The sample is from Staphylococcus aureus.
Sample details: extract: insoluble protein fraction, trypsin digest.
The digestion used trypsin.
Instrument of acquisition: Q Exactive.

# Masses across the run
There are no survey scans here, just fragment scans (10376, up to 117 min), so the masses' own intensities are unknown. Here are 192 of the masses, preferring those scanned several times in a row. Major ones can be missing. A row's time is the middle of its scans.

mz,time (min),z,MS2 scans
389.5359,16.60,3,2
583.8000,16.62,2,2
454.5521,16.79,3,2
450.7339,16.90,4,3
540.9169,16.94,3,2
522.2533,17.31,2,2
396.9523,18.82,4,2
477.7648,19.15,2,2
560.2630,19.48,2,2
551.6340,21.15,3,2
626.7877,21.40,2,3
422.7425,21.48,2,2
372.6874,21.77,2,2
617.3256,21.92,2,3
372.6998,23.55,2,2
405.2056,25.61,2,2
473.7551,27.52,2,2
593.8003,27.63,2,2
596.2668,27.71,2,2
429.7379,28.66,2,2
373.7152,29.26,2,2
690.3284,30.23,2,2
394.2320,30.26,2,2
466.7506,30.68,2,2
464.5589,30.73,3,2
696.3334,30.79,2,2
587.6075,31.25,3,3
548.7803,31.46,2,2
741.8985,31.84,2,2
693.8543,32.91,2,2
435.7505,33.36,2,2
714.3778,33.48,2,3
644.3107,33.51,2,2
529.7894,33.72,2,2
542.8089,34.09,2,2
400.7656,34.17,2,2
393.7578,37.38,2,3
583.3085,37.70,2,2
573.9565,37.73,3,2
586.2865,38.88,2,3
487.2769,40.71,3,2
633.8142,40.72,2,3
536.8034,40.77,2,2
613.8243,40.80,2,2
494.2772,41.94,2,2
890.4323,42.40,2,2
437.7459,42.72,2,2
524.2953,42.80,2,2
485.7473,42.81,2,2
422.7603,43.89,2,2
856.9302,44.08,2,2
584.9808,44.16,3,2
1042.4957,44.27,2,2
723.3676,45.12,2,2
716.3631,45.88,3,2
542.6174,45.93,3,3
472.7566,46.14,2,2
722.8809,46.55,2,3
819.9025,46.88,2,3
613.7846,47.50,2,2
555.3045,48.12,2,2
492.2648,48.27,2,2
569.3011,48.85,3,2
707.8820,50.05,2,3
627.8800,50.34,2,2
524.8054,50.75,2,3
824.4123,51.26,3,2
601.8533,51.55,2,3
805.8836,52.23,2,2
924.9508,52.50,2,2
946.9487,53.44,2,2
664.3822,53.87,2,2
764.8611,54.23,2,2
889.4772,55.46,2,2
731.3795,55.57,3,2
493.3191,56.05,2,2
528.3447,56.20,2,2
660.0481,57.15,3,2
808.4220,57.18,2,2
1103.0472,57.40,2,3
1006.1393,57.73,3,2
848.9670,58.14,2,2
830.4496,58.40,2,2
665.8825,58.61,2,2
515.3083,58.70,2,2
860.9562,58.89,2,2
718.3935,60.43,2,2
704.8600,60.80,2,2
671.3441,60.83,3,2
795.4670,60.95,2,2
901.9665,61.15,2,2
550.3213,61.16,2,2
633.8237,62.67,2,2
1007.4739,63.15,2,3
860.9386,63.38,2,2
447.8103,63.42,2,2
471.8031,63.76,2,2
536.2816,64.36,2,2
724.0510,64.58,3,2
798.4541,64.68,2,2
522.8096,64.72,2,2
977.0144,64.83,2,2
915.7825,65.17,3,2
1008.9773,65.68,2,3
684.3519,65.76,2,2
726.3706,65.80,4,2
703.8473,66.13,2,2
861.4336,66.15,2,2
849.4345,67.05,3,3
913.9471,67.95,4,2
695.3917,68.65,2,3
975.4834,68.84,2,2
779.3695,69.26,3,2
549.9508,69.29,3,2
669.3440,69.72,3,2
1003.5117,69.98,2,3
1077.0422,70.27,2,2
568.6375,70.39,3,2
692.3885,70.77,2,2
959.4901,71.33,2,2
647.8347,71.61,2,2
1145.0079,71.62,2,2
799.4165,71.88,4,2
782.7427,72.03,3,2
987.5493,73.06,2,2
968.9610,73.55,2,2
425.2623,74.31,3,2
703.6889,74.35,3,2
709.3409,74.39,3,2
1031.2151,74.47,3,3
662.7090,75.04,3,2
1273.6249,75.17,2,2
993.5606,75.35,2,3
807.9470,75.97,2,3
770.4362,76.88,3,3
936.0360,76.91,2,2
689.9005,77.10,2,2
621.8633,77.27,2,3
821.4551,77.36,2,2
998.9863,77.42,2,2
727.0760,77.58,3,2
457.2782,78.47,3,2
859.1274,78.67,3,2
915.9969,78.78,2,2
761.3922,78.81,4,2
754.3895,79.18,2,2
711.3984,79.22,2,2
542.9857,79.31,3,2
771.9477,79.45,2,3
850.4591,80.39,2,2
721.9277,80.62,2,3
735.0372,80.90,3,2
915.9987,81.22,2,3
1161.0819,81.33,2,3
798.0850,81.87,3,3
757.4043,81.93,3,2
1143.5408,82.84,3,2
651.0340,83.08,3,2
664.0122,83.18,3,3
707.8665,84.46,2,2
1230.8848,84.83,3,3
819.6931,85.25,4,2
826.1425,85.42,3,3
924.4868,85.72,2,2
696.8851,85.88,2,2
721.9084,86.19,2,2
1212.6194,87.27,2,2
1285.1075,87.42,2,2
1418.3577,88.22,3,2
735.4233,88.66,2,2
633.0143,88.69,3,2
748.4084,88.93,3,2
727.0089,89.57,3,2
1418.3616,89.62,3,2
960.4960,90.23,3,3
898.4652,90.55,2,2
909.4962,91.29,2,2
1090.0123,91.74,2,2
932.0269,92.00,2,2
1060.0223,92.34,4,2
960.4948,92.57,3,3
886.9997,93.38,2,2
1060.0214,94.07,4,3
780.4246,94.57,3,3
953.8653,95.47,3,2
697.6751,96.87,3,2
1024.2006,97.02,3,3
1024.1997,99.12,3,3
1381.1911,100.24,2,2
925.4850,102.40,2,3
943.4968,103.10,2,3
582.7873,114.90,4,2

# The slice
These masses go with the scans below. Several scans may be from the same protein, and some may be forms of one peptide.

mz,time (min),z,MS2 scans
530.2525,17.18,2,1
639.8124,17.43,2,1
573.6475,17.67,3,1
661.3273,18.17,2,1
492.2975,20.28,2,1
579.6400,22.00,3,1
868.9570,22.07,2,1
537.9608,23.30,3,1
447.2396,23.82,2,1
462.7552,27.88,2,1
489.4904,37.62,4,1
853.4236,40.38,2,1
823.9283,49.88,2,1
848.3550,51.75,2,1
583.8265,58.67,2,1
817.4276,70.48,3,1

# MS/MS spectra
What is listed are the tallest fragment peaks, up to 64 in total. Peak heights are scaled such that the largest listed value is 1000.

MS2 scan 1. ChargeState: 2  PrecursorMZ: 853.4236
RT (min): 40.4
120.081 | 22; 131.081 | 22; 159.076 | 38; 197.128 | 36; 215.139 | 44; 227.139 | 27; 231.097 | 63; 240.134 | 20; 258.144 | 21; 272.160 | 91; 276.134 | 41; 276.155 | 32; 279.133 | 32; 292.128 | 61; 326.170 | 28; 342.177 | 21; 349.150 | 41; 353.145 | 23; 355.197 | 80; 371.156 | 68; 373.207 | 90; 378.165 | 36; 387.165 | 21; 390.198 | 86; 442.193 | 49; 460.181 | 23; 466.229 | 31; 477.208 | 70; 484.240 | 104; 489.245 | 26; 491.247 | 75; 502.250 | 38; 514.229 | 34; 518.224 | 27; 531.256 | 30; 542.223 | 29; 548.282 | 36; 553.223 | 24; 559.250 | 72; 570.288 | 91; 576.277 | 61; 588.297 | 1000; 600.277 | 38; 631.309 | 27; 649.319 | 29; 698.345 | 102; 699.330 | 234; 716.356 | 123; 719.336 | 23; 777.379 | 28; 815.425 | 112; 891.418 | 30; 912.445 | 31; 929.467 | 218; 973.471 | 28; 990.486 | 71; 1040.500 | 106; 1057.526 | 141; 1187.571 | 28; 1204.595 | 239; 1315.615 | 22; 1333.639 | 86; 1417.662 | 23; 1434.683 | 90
Interpreted peaks:
| m/z | ion |
|---|---|
| 276.155 | y2 |
| 390.198 | y3 |
| 491.247 | y4 |
| 588.297 | y5 |
| 716.356 | y6 |
| 815.425 | y7 |
| 929.467 | y8 |
| 1057.526 | y9 |
| 1204.595 | y10 |
| 1333.639 | y11 |
| 1434.683 | y12 |
| 159.076 | b2 |
| 272.160 | b3 |
| 373.207 | b4 |
| 502.250 | b5 |
| 649.319 | b6 |
| 777.379 | b7 |
| 891.418 | b8 |
| 990.486 | b9 |
| 258.144 | y2-H2O |
| 570.288 | y5-H2O |
| 698.345 | y6-H2O |
| 699.330 | y6-NH3 |
| 912.445 | y8-NH3 |
| 1040.500 | y9-NH3 |
| 1187.571 | y10-NH3 |
| 1315.615 | y11-H2O |
| 1417.662 | y12-NH3 |
| 355.197 | b4-H2O |
| 484.240 | b5-H2O |
| 631.309 | b6-H2O |
| 131.081 | a2 |
| 197.128 | IT-H2O internal |
| 215.139 | IT internal |
| 231.097 | TE internal |
| 276.134 | FQ internal |
| 342.177 | QNV internal |
| 378.165 | TEF internal |
| 442.193 | PTNE internal |
| 489.245 | FQNV internal |
| 120.081 | immonium F |
ID: SAITEFQNVQPTNEK (0.99)

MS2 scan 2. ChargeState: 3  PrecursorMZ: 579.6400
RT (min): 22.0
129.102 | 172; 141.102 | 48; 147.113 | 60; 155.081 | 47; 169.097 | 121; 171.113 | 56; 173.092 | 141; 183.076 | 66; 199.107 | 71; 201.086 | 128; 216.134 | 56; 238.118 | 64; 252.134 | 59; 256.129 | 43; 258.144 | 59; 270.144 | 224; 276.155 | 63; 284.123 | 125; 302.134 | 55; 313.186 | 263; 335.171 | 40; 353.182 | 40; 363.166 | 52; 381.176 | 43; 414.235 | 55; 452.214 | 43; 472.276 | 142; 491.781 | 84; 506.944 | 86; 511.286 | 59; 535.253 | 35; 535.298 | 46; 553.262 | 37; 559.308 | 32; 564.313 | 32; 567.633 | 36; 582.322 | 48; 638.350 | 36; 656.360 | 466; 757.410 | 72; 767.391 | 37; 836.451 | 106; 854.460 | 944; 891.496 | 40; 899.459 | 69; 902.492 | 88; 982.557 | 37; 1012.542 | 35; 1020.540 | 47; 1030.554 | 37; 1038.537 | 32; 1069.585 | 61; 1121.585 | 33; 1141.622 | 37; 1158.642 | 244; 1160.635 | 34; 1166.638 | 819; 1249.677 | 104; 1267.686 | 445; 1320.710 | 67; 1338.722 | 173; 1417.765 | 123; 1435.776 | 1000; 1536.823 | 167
Interpreted peaks:
| m/z | ion |
|---|---|
| 147.113 | y1 |
| 276.155 | y2 |
| 472.276 | y4 |
| 559.308 | y5 |
| 656.360 | y6 |
| 757.410 | y7 |
| 854.460 | y8 |
| 982.557 | y9 |
| 491.781 | y9^2 |
| 1069.585 | y10 |
| 535.298 | y10^2 |
| 1166.638 | y11 |
| 1267.686 | y12 |
| 1338.722 | y13 |
| 1435.776 | y14 |
| 1536.823 | y15 |
| 201.086 | b2 |
| 302.134 | b3 |
| 129.102 | y1-H2O |
| 258.144 | y2-H2O |
| 638.350 | y6-H2O |
| 836.451 | y8-H2O |
| 1249.677 | y12-H2O |
| 1320.710 | y13-H2O |
| 1417.765 | y14-H2O |
| 183.076 | b2-H2O |
| 284.123 | b3-H2O |
| 381.176 | b4-H2O |
| 452.214 | b5-H2O |
| 553.262 | b6-H2O |
| 173.092 | a2 |
| 141.102 | PA-CO internal |
| 169.097 | PA internal |
| 171.113 | TP-CO internal |
| 199.107 | TP internal |
| 216.134 | SK internal |
| 252.134 | ATP-H2O internal |
| 270.144 | ATP internal |
| 313.186 | PSK internal |
| 414.235 | TPSK internal |
| 511.286 | PSKPT internal |
| 582.322 | PATPSK internal |
ID: EATPATPSKPTPSPVEK (0.99)
Likely co-fragmented peptide: KQNNITAEIK, charge 2, m/z 579.83; its peaks: b8 899.459, y8 902.492, b9 1012.542, y9 1030.554

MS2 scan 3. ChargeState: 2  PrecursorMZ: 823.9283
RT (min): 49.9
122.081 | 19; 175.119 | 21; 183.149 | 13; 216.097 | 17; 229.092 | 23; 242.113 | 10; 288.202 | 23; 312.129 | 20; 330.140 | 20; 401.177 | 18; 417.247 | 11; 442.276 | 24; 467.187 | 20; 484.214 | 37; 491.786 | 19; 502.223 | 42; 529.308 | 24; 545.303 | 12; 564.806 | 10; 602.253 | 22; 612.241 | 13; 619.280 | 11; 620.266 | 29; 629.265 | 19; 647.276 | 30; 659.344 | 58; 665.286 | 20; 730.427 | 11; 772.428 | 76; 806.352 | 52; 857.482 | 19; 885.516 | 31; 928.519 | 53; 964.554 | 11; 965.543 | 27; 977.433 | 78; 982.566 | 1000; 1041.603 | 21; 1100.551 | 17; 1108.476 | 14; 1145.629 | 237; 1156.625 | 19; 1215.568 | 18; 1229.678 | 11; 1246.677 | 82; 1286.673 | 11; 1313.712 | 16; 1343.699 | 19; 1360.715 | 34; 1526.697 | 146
Interpreted peaks:
| m/z | ion |
|---|---|
| 175.119 | y1 |
| 288.202 | y2 |
| 417.247 | y3 |
| 545.303 | y4 |
| 659.344 | y5 |
| 772.428 | y6 |
| 885.516 | y7 |
| 982.566 | y8 |
| 491.786 | y8^2 |
| 1145.629 | y9 |
| 1246.677 | y10 |
| 1360.715 | y11 |
| 401.177 | b4 |
| 502.223 | b5 |
| 665.286 | b6 |
| 964.554 | y8-H2O |
| 965.543 | y8-NH3 |
| 564.806 | y9-NH3^2 |
| 1343.699 | y11-NH3 |
| 484.214 | b5-H2O |
| 647.276 | b6-H2O |
| 216.097 | TN internal |
| 229.092 | NN internal |
| 312.129 | TNN-H2O internal |
| 330.140 | TNN internal |
ID: ATNNTYPILNQELR (0.99)

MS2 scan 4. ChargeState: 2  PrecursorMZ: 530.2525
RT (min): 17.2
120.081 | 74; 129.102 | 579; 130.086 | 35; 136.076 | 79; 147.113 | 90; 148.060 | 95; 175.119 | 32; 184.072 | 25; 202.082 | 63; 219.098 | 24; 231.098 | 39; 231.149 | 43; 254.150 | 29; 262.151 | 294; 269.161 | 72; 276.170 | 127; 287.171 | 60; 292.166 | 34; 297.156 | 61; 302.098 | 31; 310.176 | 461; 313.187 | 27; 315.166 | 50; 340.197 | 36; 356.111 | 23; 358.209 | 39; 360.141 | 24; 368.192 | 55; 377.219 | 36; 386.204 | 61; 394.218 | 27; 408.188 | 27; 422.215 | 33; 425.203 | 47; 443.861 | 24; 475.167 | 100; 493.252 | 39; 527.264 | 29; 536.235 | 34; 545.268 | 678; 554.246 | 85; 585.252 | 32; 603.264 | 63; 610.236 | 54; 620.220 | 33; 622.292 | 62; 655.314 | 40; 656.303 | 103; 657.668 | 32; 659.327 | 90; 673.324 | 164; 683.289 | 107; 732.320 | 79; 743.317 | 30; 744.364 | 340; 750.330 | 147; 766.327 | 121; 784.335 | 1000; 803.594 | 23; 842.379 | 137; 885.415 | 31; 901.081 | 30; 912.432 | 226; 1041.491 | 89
Interpreted peaks:
| m/z | ion |
|---|---|
| 147.113 | y1 |
| 310.176 | y2 |
| 425.203 | y3 |
| 554.246 | y4 |
| 683.289 | y5 |
| 784.335 | y6 |
| 912.432 | y7 |
| 276.170 | b2 |
| 377.219 | b3 |
| 750.330 | b6 |
| 129.102 | y1-H2O |
| 130.086 | y1-NH3 |
| 292.166 | y2-H2O |
| 536.235 | y4-H2O |
| 766.327 | y6-H2O |
| 732.320 | b6-H2O |
| 231.098 | TE internal |
| 360.141 | TEE internal |
| 475.167 | TEED internal |
| 120.081 | immonium F |
| 136.076 | immonium Y |
ID: FKTEEDYK (0.99)

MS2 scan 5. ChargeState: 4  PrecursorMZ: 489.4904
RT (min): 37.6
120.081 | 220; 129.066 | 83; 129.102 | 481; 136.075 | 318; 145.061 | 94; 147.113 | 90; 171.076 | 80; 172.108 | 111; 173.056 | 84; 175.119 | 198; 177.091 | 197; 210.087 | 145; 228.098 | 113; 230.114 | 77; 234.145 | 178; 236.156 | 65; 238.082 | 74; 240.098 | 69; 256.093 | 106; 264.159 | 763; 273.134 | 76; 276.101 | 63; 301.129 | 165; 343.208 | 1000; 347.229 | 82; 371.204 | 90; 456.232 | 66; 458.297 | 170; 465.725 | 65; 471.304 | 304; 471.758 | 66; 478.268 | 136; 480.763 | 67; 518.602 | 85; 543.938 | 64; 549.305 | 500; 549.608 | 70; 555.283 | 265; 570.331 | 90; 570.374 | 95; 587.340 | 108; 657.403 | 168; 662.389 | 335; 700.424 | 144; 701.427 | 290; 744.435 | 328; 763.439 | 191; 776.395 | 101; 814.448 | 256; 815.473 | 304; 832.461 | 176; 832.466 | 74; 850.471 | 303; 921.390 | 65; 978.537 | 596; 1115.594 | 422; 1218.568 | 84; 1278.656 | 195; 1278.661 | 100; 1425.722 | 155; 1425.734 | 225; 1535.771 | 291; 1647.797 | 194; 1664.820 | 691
Interpreted peaks:
| m/z | ion |
|---|---|
| 175.119 | y1 |
| 343.208 | y3 |
| 172.108 | y3^2 |
| 471.304 | y4 |
| 236.156 | y4^2 |
| 570.374 | y5 |
| 657.403 | y6 |
| 744.435 | y7 |
| 815.473 | y8 |
| 978.537 | y9 |
| 1115.594 | y10 |
| 1278.661 | y11 |
| 1425.722 | y12 |
| 518.602 | y13^3 |
| 173.056 | b2 |
| 480.763 | y9-H2O^2 |
| 1535.771 | y13-H2O |
| 1664.820 | y14-NH3 |
| 256.093 | b3-H2O |
| 145.061 | a2 |
| 230.114 | TQ internal |
| 273.134 | YH-CO internal |
| 301.129 | YH internal |
| 120.081 | immonium F |
| 136.075 | immonium Y |
ID: DGTQQFYHYASSVKPAR (0.99)

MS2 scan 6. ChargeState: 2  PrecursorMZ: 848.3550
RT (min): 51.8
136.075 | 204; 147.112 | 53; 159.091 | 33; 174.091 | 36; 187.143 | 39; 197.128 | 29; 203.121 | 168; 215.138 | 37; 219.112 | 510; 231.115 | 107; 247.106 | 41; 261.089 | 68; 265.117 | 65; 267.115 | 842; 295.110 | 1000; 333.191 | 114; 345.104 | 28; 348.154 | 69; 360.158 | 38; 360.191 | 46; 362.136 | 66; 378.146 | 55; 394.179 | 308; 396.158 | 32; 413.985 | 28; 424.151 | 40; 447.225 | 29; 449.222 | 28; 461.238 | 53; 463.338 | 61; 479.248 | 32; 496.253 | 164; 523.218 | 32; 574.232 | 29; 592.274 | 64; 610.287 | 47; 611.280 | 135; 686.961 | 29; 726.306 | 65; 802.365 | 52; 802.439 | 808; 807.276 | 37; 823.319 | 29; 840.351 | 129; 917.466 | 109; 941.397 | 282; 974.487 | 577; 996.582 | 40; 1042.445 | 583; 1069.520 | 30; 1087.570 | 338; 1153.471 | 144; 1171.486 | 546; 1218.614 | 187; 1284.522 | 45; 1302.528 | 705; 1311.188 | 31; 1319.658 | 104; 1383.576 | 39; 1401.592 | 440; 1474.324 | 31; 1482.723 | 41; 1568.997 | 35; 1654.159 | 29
Interpreted peaks:
| m/z | ion |
|---|---|
| 147.112 | y1 |
| 333.191 | y2 |
| 496.253 | y3 |
| 611.280 | y4 |
| 726.306 | y5 |
| 840.351 | y6 |
| 941.397 | y7 |
| 1042.445 | y8 |
| 1171.486 | y9 |
| 1302.528 | y10 |
| 1401.592 | y11 |
| 295.110 | b2 |
| 394.179 | b3 |
| 823.319 | y6-NH3 |
| 1153.471 | y9-H2O |
| 1284.522 | y10-H2O |
| 1383.576 | y11-H2O |
| 267.115 | a2 |
| 203.121 | MV-CO internal |
| 231.115 | MV internal |
| 261.089 | ME internal |
| 345.104 | NDD internal |
| 360.158 | VME internal |
| 362.136 | MET internal |
| 136.075 | immonium Y |
| 159.091 | immonium W |
ID: YMVMETTNDDYWK (0.99)
Likely co-fragmented peptide: ITYTMIGDPSQTITR, charge 2, m/z 848.93; its peaks: b2 215.138, b4 479.248, b5 610.287, y7 802.439, y8 917.466, y9 974.487, y10 1087.570, y11 1218.614, y12 1319.658, y13 1482.723

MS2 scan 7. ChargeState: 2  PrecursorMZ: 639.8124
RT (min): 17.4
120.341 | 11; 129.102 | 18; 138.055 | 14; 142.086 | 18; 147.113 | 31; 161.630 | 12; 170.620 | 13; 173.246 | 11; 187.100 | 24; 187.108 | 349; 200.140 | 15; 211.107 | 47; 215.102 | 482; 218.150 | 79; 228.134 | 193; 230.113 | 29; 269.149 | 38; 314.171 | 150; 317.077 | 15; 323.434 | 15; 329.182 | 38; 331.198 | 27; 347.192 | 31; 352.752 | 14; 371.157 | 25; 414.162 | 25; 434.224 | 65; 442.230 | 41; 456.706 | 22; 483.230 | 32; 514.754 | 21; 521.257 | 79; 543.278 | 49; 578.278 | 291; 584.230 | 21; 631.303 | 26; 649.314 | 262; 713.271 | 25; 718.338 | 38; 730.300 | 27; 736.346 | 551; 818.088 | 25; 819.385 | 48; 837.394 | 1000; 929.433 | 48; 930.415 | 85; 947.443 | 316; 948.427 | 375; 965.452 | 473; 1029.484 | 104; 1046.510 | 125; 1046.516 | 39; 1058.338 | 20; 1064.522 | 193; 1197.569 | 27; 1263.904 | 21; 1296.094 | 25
Interpreted peaks:
| m/z | ion |
|---|---|
| 147.113 | y1 |
| 218.150 | y2 |
| 347.192 | y3 |
| 434.224 | y4 |
| 521.257 | y5 |
| 578.278 | y6 |
| 649.314 | y7 |
| 736.346 | y8 |
| 837.394 | y9 |
| 965.452 | y10 |
| 483.230 | y10^2 |
| 1064.522 | y11 |
| 215.102 | b2 |
| 314.171 | b3 |
| 442.230 | b4 |
| 543.278 | b5 |
| 129.102 | y1-H2O |
| 200.140 | y2-H2O |
| 329.182 | y3-H2O |
| 718.338 | y8-H2O |
| 819.385 | y9-H2O |
| 947.443 | y10-H2O |
| 948.427 | y10-NH3 |
| 1046.510 | y11-H2O |
| 187.108 | a2 |
| 631.303 | precursor-NH3^2 |
| 228.134 | VQ internal |
| 230.113 | QT internal |
ID: DVVQTSAGSSEAK (0.99)

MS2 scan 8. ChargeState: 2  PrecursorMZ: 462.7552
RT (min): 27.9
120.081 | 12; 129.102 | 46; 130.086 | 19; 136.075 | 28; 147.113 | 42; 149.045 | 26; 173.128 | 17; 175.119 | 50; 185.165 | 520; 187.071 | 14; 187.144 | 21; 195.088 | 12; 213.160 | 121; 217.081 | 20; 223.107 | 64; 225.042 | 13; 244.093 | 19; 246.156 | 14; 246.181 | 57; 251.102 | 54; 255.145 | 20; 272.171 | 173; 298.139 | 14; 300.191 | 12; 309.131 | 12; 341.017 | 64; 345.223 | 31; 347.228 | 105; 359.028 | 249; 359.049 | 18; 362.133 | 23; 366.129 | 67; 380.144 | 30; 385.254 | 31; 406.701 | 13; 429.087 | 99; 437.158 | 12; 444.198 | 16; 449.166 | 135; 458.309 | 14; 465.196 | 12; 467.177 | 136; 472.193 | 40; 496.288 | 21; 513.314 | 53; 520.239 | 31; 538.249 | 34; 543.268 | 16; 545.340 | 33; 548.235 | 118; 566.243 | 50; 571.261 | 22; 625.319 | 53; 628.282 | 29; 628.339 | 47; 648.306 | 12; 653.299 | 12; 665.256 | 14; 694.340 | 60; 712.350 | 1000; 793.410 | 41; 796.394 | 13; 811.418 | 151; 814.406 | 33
Interpreted peaks:
| m/z | ion |
|---|---|
| 147.113 | y1 |
| 246.181 | y2 |
| 347.228 | y3 |
| 625.319 | y5 |
| 712.350 | y6 |
| 811.418 | y7 |
| 213.160 | b2 |
| 300.191 | b3 |
| 129.102 | y1-H2O |
| 130.086 | y1-NH3 |
| 694.340 | y6-H2O |
| 793.410 | y7-H2O |
| 185.165 | a2 |
| 217.081 | DT internal |
| 223.107 | SY-CO internal |
| 251.102 | SY internal |
| 362.133 | YDT-H2O internal |
| 366.129 | SYD internal |
| 380.144 | YDT internal |
| 465.196 | VSYD internal |
| 467.177 | SYDT internal |
| 136.075 | immonium Y |
ID: LVSYDTVK (0.99)
Likely co-fragmented peptide: GHGGYVGEDQIPR, charge 3, m/z 462.22; its peaks: y1 175.119, b2 195.088, y2 272.171, b4 309.131, y3 385.254, b5 472.193, y4 513.314, b6 571.261, b7 628.282, y5 628.339, y7 814.406

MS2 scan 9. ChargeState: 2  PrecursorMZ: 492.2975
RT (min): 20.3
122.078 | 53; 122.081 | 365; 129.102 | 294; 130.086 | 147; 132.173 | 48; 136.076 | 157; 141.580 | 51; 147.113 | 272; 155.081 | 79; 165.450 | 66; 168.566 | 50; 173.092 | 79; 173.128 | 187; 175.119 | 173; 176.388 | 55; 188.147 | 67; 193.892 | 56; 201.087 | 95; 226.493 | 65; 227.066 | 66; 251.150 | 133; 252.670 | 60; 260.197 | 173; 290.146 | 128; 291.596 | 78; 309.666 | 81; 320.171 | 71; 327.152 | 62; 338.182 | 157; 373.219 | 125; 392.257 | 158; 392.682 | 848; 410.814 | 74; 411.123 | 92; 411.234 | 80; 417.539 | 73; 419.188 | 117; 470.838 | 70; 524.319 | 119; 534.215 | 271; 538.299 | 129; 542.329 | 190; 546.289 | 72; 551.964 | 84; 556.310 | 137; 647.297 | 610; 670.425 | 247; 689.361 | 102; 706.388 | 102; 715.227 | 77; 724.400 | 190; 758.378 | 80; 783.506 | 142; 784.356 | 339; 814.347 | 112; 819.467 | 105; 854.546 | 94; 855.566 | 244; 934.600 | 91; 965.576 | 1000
Interpreted peaks:
| m/z | ion |
|---|---|
| 147.113 | y1 |
| 260.197 | y2 |
| 542.329 | y5 |
| 670.425 | y6 |
| 783.506 | y7 |
| 392.257 | y7^2 |
| 854.546 | y8 |
| 201.087 | b2 |
| 556.310 | b5 |
| 724.400 | b7 |
| 129.102 | y1-H2O |
| 130.086 | y1-NH3 |
| 538.299 | b5-H2O |
| 706.388 | b7-H2O |
| 819.467 | b8-H2O |
| 173.092 | a2 |
| 411.234 | KNPA internal |
ID: EAIKNPAIK (0.99)

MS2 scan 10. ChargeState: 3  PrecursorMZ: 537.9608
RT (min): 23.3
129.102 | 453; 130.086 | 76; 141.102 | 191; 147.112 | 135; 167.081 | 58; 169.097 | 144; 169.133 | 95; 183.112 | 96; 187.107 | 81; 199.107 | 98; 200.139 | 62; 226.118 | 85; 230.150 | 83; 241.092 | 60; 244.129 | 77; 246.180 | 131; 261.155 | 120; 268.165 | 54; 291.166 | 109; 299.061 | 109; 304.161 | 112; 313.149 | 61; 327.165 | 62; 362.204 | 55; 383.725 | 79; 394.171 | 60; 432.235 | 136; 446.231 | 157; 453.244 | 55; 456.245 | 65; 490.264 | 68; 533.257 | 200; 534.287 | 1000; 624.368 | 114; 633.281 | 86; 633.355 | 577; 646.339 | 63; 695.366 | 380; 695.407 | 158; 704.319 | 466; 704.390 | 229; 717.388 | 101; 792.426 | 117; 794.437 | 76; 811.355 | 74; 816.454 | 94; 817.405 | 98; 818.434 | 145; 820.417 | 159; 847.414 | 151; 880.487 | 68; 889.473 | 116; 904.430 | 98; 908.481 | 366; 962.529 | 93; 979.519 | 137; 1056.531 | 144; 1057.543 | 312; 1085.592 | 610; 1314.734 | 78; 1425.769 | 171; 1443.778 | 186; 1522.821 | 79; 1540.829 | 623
Interpreted peaks:
| m/z | ion |
|---|---|
| 147.112 | y1 |
| 261.155 | y2 |
| 534.287 | y5 |
| 633.355 | y6 |
| 704.390 | y7 |
| 818.434 | y8 |
| 889.473 | y9 |
| 1085.592 | y11 |
| 1314.734 | y13 |
| 1443.778 | y14 |
| 1540.829 | y15 |
| 169.097 | b2 |
| 362.204 | b7^2 |
| 794.437 | b8 |
| 908.481 | b9 |
| 979.519 | b10 |
| 490.264 | b10^2 |
| 129.102 | y1-H2O |
| 130.086 | y1-NH3 |
| 244.129 | y2-NH3 |
| 1425.769 | y14-H2O |
| 1522.821 | y15-H2O |
| 304.161 | b6-NH3^2 |
| 446.231 | b9-NH3^2 |
| 141.102 | a2 |
| 880.487 | a9 |
| 187.107 | VS internal |
| 230.150 | TK internal |
| 268.165 | PVA internal |
| 453.244 | PVANA internal |
| 456.245 | PETK internal |
ID: APETKPVANAVSVSNK (0.99)

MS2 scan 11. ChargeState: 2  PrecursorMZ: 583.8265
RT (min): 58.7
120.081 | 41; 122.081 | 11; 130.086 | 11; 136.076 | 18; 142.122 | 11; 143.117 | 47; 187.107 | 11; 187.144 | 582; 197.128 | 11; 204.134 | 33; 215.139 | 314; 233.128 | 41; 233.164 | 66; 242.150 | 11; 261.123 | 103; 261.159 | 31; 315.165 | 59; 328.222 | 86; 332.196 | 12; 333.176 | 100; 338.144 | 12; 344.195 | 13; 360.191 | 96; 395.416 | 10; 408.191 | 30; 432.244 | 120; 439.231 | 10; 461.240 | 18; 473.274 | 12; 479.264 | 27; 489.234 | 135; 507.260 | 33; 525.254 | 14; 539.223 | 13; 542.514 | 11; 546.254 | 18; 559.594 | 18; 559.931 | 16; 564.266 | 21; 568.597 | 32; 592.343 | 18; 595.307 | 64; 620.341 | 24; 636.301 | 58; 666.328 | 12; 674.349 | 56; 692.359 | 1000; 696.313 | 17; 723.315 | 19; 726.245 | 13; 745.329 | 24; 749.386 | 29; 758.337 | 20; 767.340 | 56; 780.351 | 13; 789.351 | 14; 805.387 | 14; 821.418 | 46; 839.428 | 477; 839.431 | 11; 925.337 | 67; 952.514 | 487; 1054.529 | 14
Interpreted peaks:
| m/z | ion |
|---|---|
| 204.134 | y2 |
| 333.176 | y3 |
| 432.244 | y4 |
| 595.307 | y5 |
| 692.359 | y6 |
| 839.431 | y7 |
| 952.514 | y8 |
| 215.139 | b2 |
| 328.222 | b3 |
| 130.086 | y1-NH3 |
| 187.107 | y2-NH3 |
| 315.165 | y3-H2O |
| 674.349 | y6-H2O |
| 821.418 | y7-H2O |
| 197.128 | b2-H2O |
| 187.144 | a2 |
| 233.128 | PY-CO internal |
| 233.164 | IF-CO internal |
| 261.123 | PY internal |
| 261.159 | IF internal |
| 360.191 | PYV internal |
| 408.191 | FPY internal |
| 489.234 | PYVE internal |
| 507.260 | FPYV internal |
| 546.254 | PYVEG internal |
| 120.081 | immonium F |
| 136.076 | immonium Y |
ID: TIIFPYVEGK (0.99)

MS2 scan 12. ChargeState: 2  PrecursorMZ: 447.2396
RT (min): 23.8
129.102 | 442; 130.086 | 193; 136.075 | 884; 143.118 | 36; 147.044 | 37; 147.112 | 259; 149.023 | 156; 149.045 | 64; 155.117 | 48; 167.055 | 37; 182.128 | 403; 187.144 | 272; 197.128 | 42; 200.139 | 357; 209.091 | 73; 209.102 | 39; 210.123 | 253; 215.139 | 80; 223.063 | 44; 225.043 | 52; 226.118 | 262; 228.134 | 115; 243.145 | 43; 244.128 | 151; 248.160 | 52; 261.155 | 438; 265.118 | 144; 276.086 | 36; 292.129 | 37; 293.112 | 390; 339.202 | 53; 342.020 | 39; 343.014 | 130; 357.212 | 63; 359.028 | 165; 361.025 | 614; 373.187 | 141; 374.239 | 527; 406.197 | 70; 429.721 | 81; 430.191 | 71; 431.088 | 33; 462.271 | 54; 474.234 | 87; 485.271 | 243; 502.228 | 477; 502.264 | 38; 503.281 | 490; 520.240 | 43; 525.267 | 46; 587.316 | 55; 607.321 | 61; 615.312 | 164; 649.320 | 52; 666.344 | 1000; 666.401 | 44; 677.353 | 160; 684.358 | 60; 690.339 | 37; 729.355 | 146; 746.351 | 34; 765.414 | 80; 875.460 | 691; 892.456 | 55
Interpreted peaks:
| m/z | ion |
|---|---|
| 147.112 | y1 |
| 261.155 | y2 |
| 374.239 | y3 |
| 503.281 | y4 |
| 666.344 | y5 |
| 765.414 | y6 |
| 228.134 | b2 |
| 520.240 | b4 |
| 129.102 | y1-H2O |
| 130.086 | y1-NH3 |
| 243.145 | y2-H2O |
| 244.128 | y2-NH3 |
| 357.212 | y3-NH3 |
| 485.271 | y4-H2O |
| 649.320 | y5-NH3 |
| 210.123 | b2-H2O |
| 373.187 | b3-H2O |
| 502.228 | b4-H2O |
| 615.312 | b5-H2O |
| 729.355 | b6-H2O |
| 200.139 | a2 |
| 265.118 | YE-CO internal |
| 293.112 | YE internal |
| 406.197 | YEL internal |
| 136.075 | immonium Y |
ID: QVYELNK (0.99)

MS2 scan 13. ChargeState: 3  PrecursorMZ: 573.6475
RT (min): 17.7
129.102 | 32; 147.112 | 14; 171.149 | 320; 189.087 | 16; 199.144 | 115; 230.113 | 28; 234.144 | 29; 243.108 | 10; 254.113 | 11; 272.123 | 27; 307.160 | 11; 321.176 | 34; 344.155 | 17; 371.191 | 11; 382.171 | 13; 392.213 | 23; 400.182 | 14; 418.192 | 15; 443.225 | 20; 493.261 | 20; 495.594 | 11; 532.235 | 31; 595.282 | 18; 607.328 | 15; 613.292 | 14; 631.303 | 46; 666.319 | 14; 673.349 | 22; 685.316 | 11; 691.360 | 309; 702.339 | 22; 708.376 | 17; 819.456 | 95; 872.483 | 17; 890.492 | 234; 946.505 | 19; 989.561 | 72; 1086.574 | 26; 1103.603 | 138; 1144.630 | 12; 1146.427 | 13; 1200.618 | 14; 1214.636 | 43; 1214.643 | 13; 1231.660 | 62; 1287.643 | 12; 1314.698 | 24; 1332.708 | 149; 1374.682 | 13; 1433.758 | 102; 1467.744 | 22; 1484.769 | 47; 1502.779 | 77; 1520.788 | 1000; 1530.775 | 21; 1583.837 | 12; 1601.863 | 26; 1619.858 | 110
Interpreted peaks:
| m/z | ion |
|---|---|
| 147.112 | y1 |
| 234.144 | y2 |
| 321.176 | y3 |
| 392.213 | y4 |
| 493.261 | y5 |
| 691.360 | y7 |
| 819.456 | y8 |
| 890.492 | y9 |
| 989.561 | y10 |
| 1103.603 | y11 |
| 1231.660 | y12 |
| 1332.708 | y13 |
| 1433.758 | y14 |
| 1520.788 | y15 |
| 1619.858 | y16 |
| 199.144 | b2 |
| 129.102 | y1-H2O |
| 673.349 | y7-H2O |
| 872.483 | y9-H2O |
| 1086.574 | y11-NH3 |
| 1214.636 | y12-NH3 |
| 607.328 | y12-H2O^2 |
| 1314.698 | y13-H2O |
| 708.376 | y14-H2O^2 |
| 1502.779 | y15-H2O |
| 171.149 | a2 |
| 189.087 | ST internal |
| 230.113 | TQ internal |
| 243.108 | QN internal |
| 344.155 | TQN internal |
| 371.191 | PTTA internal |
| 418.192 | STTQ internal |
| 443.225 | TQNV internal |
ID: VVSTTQNVAKPTTASSK (0.99)

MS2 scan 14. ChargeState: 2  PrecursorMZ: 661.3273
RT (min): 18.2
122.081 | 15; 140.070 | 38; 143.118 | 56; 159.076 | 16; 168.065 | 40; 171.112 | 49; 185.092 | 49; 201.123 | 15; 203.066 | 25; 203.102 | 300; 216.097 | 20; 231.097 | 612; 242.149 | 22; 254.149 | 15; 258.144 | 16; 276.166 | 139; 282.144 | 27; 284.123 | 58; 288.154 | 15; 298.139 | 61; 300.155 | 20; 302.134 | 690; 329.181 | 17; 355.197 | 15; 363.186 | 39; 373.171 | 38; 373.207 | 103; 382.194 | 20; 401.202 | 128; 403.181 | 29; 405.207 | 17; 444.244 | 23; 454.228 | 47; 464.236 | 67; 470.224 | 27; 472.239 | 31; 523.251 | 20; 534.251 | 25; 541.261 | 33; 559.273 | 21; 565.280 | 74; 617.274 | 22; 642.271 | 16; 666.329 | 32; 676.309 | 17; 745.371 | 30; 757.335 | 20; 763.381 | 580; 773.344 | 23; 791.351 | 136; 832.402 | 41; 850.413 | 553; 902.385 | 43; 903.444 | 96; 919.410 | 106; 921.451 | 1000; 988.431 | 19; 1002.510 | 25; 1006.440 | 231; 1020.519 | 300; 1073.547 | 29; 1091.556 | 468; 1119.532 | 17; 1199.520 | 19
Interpreted peaks:
| m/z | ion |
|---|---|
| 363.186 | y3 |
| 464.236 | y4 |
| 565.280 | y5 |
| 666.329 | y6 |
| 763.381 | y7 |
| 382.194 | y7^2 |
| 850.413 | y8 |
| 921.451 | y9 |
| 1020.519 | y10 |
| 1091.556 | y11 |
| 231.097 | b2 |
| 302.134 | b3 |
| 401.202 | b4 |
| 472.239 | b5 |
| 559.273 | b6 |
| 258.144 | y2-H2O |
| 745.371 | y7-H2O |
| 832.402 | y8-H2O |
| 903.444 | y9-H2O |
| 1002.510 | y10-H2O |
| 1073.547 | y11-H2O |
| 284.123 | b3-H2O |
| 454.228 | b5-H2O |
| 541.261 | b6-H2O |
| 203.102 | a2 |
| 373.207 | a4 |
| 444.244 | a5 |
| 143.118 | AV-CO internal |
| 159.076 | AS internal |
| 171.112 | AV internal |
| 185.092 | SP internal |
| 242.149 | AVA internal |
| 282.144 | EAV-H2O internal |
| 300.155 | EAV internal |
| 329.181 | AVAS internal |
| 355.197 | VASP internal |
| 617.274 | PTTTSE internal |
ID: TEAVASPTTTSEK (0.99)

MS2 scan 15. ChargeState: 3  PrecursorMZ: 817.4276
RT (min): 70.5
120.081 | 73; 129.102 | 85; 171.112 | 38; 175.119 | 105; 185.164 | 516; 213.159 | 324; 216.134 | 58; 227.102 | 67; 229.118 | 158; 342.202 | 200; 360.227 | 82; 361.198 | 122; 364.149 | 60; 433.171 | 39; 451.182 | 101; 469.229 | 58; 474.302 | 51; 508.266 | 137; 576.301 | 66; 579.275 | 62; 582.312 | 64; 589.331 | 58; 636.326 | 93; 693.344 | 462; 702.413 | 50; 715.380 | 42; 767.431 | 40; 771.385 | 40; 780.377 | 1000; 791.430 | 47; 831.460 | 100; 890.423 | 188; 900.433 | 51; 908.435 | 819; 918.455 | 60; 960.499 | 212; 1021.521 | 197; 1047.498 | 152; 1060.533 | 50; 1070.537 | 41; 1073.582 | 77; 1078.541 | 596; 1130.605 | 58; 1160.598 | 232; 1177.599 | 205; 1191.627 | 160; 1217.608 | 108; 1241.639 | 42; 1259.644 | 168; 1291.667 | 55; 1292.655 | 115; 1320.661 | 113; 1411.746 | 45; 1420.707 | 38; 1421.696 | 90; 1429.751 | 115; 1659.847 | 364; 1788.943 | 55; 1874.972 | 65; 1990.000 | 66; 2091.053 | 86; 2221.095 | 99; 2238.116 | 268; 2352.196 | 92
Interpreted peaks:
| m/z | ion |
|---|---|
| 175.119 | y1 |
| 361.198 | y2 |
| 508.266 | y3 |
| 636.326 | y4 |
| 693.344 | y5 |
| 780.377 | y6 |
| 908.435 | y7 |
| 1021.521 | y8 |
| 1078.541 | y9 |
| 1191.627 | y10 |
| 1320.661 | y11 |
| 1659.847 | y14 |
| 1874.972 | y16 |
| 1990.000 | y17 |
| 2091.053 | y18 |
| 2238.116 | y19 |
| 213.159 | b2 |
| 360.227 | b3 |
| 576.301 | b5 |
| 791.430 | b7 |
| 1130.605 | b10 |
| 1259.644 | b11 |
| 1429.751 | b13 |
| 715.380 | b13^2 |
| 890.423 | y7-H2O |
| 1060.533 | y9-H2O |
| 2221.095 | y19-NH3 |
| 1241.639 | b11-H2O |
| 1411.746 | b13-H2O |
| 185.164 | a2 |
| 171.112 | LG internal |
| 216.134 | SK internal |
| 227.102 | PE internal |
| 364.149 | FTD internal |
| 451.182 | FTDS internal |
| 469.229 | PEIE internal |
| 582.312 | PEIEL internal |
| 120.081 | immonium F |
ID: VIFTDSKPEIELGLQSGQFWR (0.99)

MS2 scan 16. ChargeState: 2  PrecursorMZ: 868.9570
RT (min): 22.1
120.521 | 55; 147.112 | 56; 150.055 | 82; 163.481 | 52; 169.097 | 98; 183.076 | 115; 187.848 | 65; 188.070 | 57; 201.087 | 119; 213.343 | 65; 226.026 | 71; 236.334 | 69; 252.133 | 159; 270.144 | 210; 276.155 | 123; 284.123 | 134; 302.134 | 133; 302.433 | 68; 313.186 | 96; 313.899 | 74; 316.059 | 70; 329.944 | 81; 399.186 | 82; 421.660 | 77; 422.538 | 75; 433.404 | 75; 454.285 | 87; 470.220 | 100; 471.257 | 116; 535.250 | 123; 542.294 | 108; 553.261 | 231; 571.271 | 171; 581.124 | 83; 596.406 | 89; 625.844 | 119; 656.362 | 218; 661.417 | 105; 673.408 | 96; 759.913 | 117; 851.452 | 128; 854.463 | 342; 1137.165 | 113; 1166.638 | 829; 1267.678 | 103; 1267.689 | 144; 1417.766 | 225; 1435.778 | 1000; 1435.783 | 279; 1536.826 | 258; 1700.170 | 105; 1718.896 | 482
Same neutral mass as scan 2, in a different charge state and at about the same time. Shared peaks include scan 2's y1, y2, y6, y8, y11, y12, y14 and y15.
Interpreted peaks:
| m/z | ion |
|---|---|
| 147.112 | y1 |
| 276.155 | y2 |
| 656.362 | y6 |
| 854.463 | y8 |
| 1166.638 | y11 |
| 1267.689 | y12 |
| 1435.778 | y14 |
| 1536.826 | y15 |
| 201.087 | b2 |
| 302.134 | b3 |
| 399.186 | b4 |
| 470.220 | b5 |
| 571.271 | b6 |
| 1417.766 | y14-H2O |
| 759.913 | y15-H2O^2 |
| 183.076 | b2-H2O |
| 284.123 | b3-H2O |
| 553.261 | b6-H2O |
| 169.097 | PA internal |
| 252.133 | ATP-H2O internal |
| 270.144 | ATP internal |
| 313.186 | PSK internal |
ID: EATPATPSKPTPSPVEK (0.99)

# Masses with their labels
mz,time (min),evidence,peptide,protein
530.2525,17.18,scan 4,FKTEEDYK,isdB
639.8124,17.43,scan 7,DVVQTSAGSSEAK,isdB
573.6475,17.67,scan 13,VVSTTQNVAKPTTASSK,isdB
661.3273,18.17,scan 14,TEAVASPTTTSEK,isdB
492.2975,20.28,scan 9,EAIKNPAIK,isdB
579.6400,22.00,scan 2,EATPATPSKPTPSPVEK,isdB
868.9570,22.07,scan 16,EATPATPSKPTPSPVEK,isdB
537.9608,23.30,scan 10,APETKPVANAVSVSNK,isdB
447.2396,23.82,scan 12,QVYELNK,isdB
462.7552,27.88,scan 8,LVSYDTVK,isdB
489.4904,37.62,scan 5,DGTQQFYHYASSVKPAR,a variant or close relative of isdB
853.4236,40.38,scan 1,SAITEFQNVQPTNEK,isdB
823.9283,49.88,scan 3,ATNNTYPILNQELR,isdB
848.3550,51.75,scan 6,YMVMETTNDDYWK,isdB
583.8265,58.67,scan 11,TIIFPYVEGK,isdB
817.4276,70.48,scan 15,VIFTDSKPEIELGLQSGQFWR,isdB

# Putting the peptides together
- Scans 1, 2, 3, 4, 5, 6, 7, 8, 9, 10, 11, 12, 13, 14, 15 and 16: 15 peptides of Iron-regulated surface determinant protein B (isdB, Q99UX5) or of its close relatives.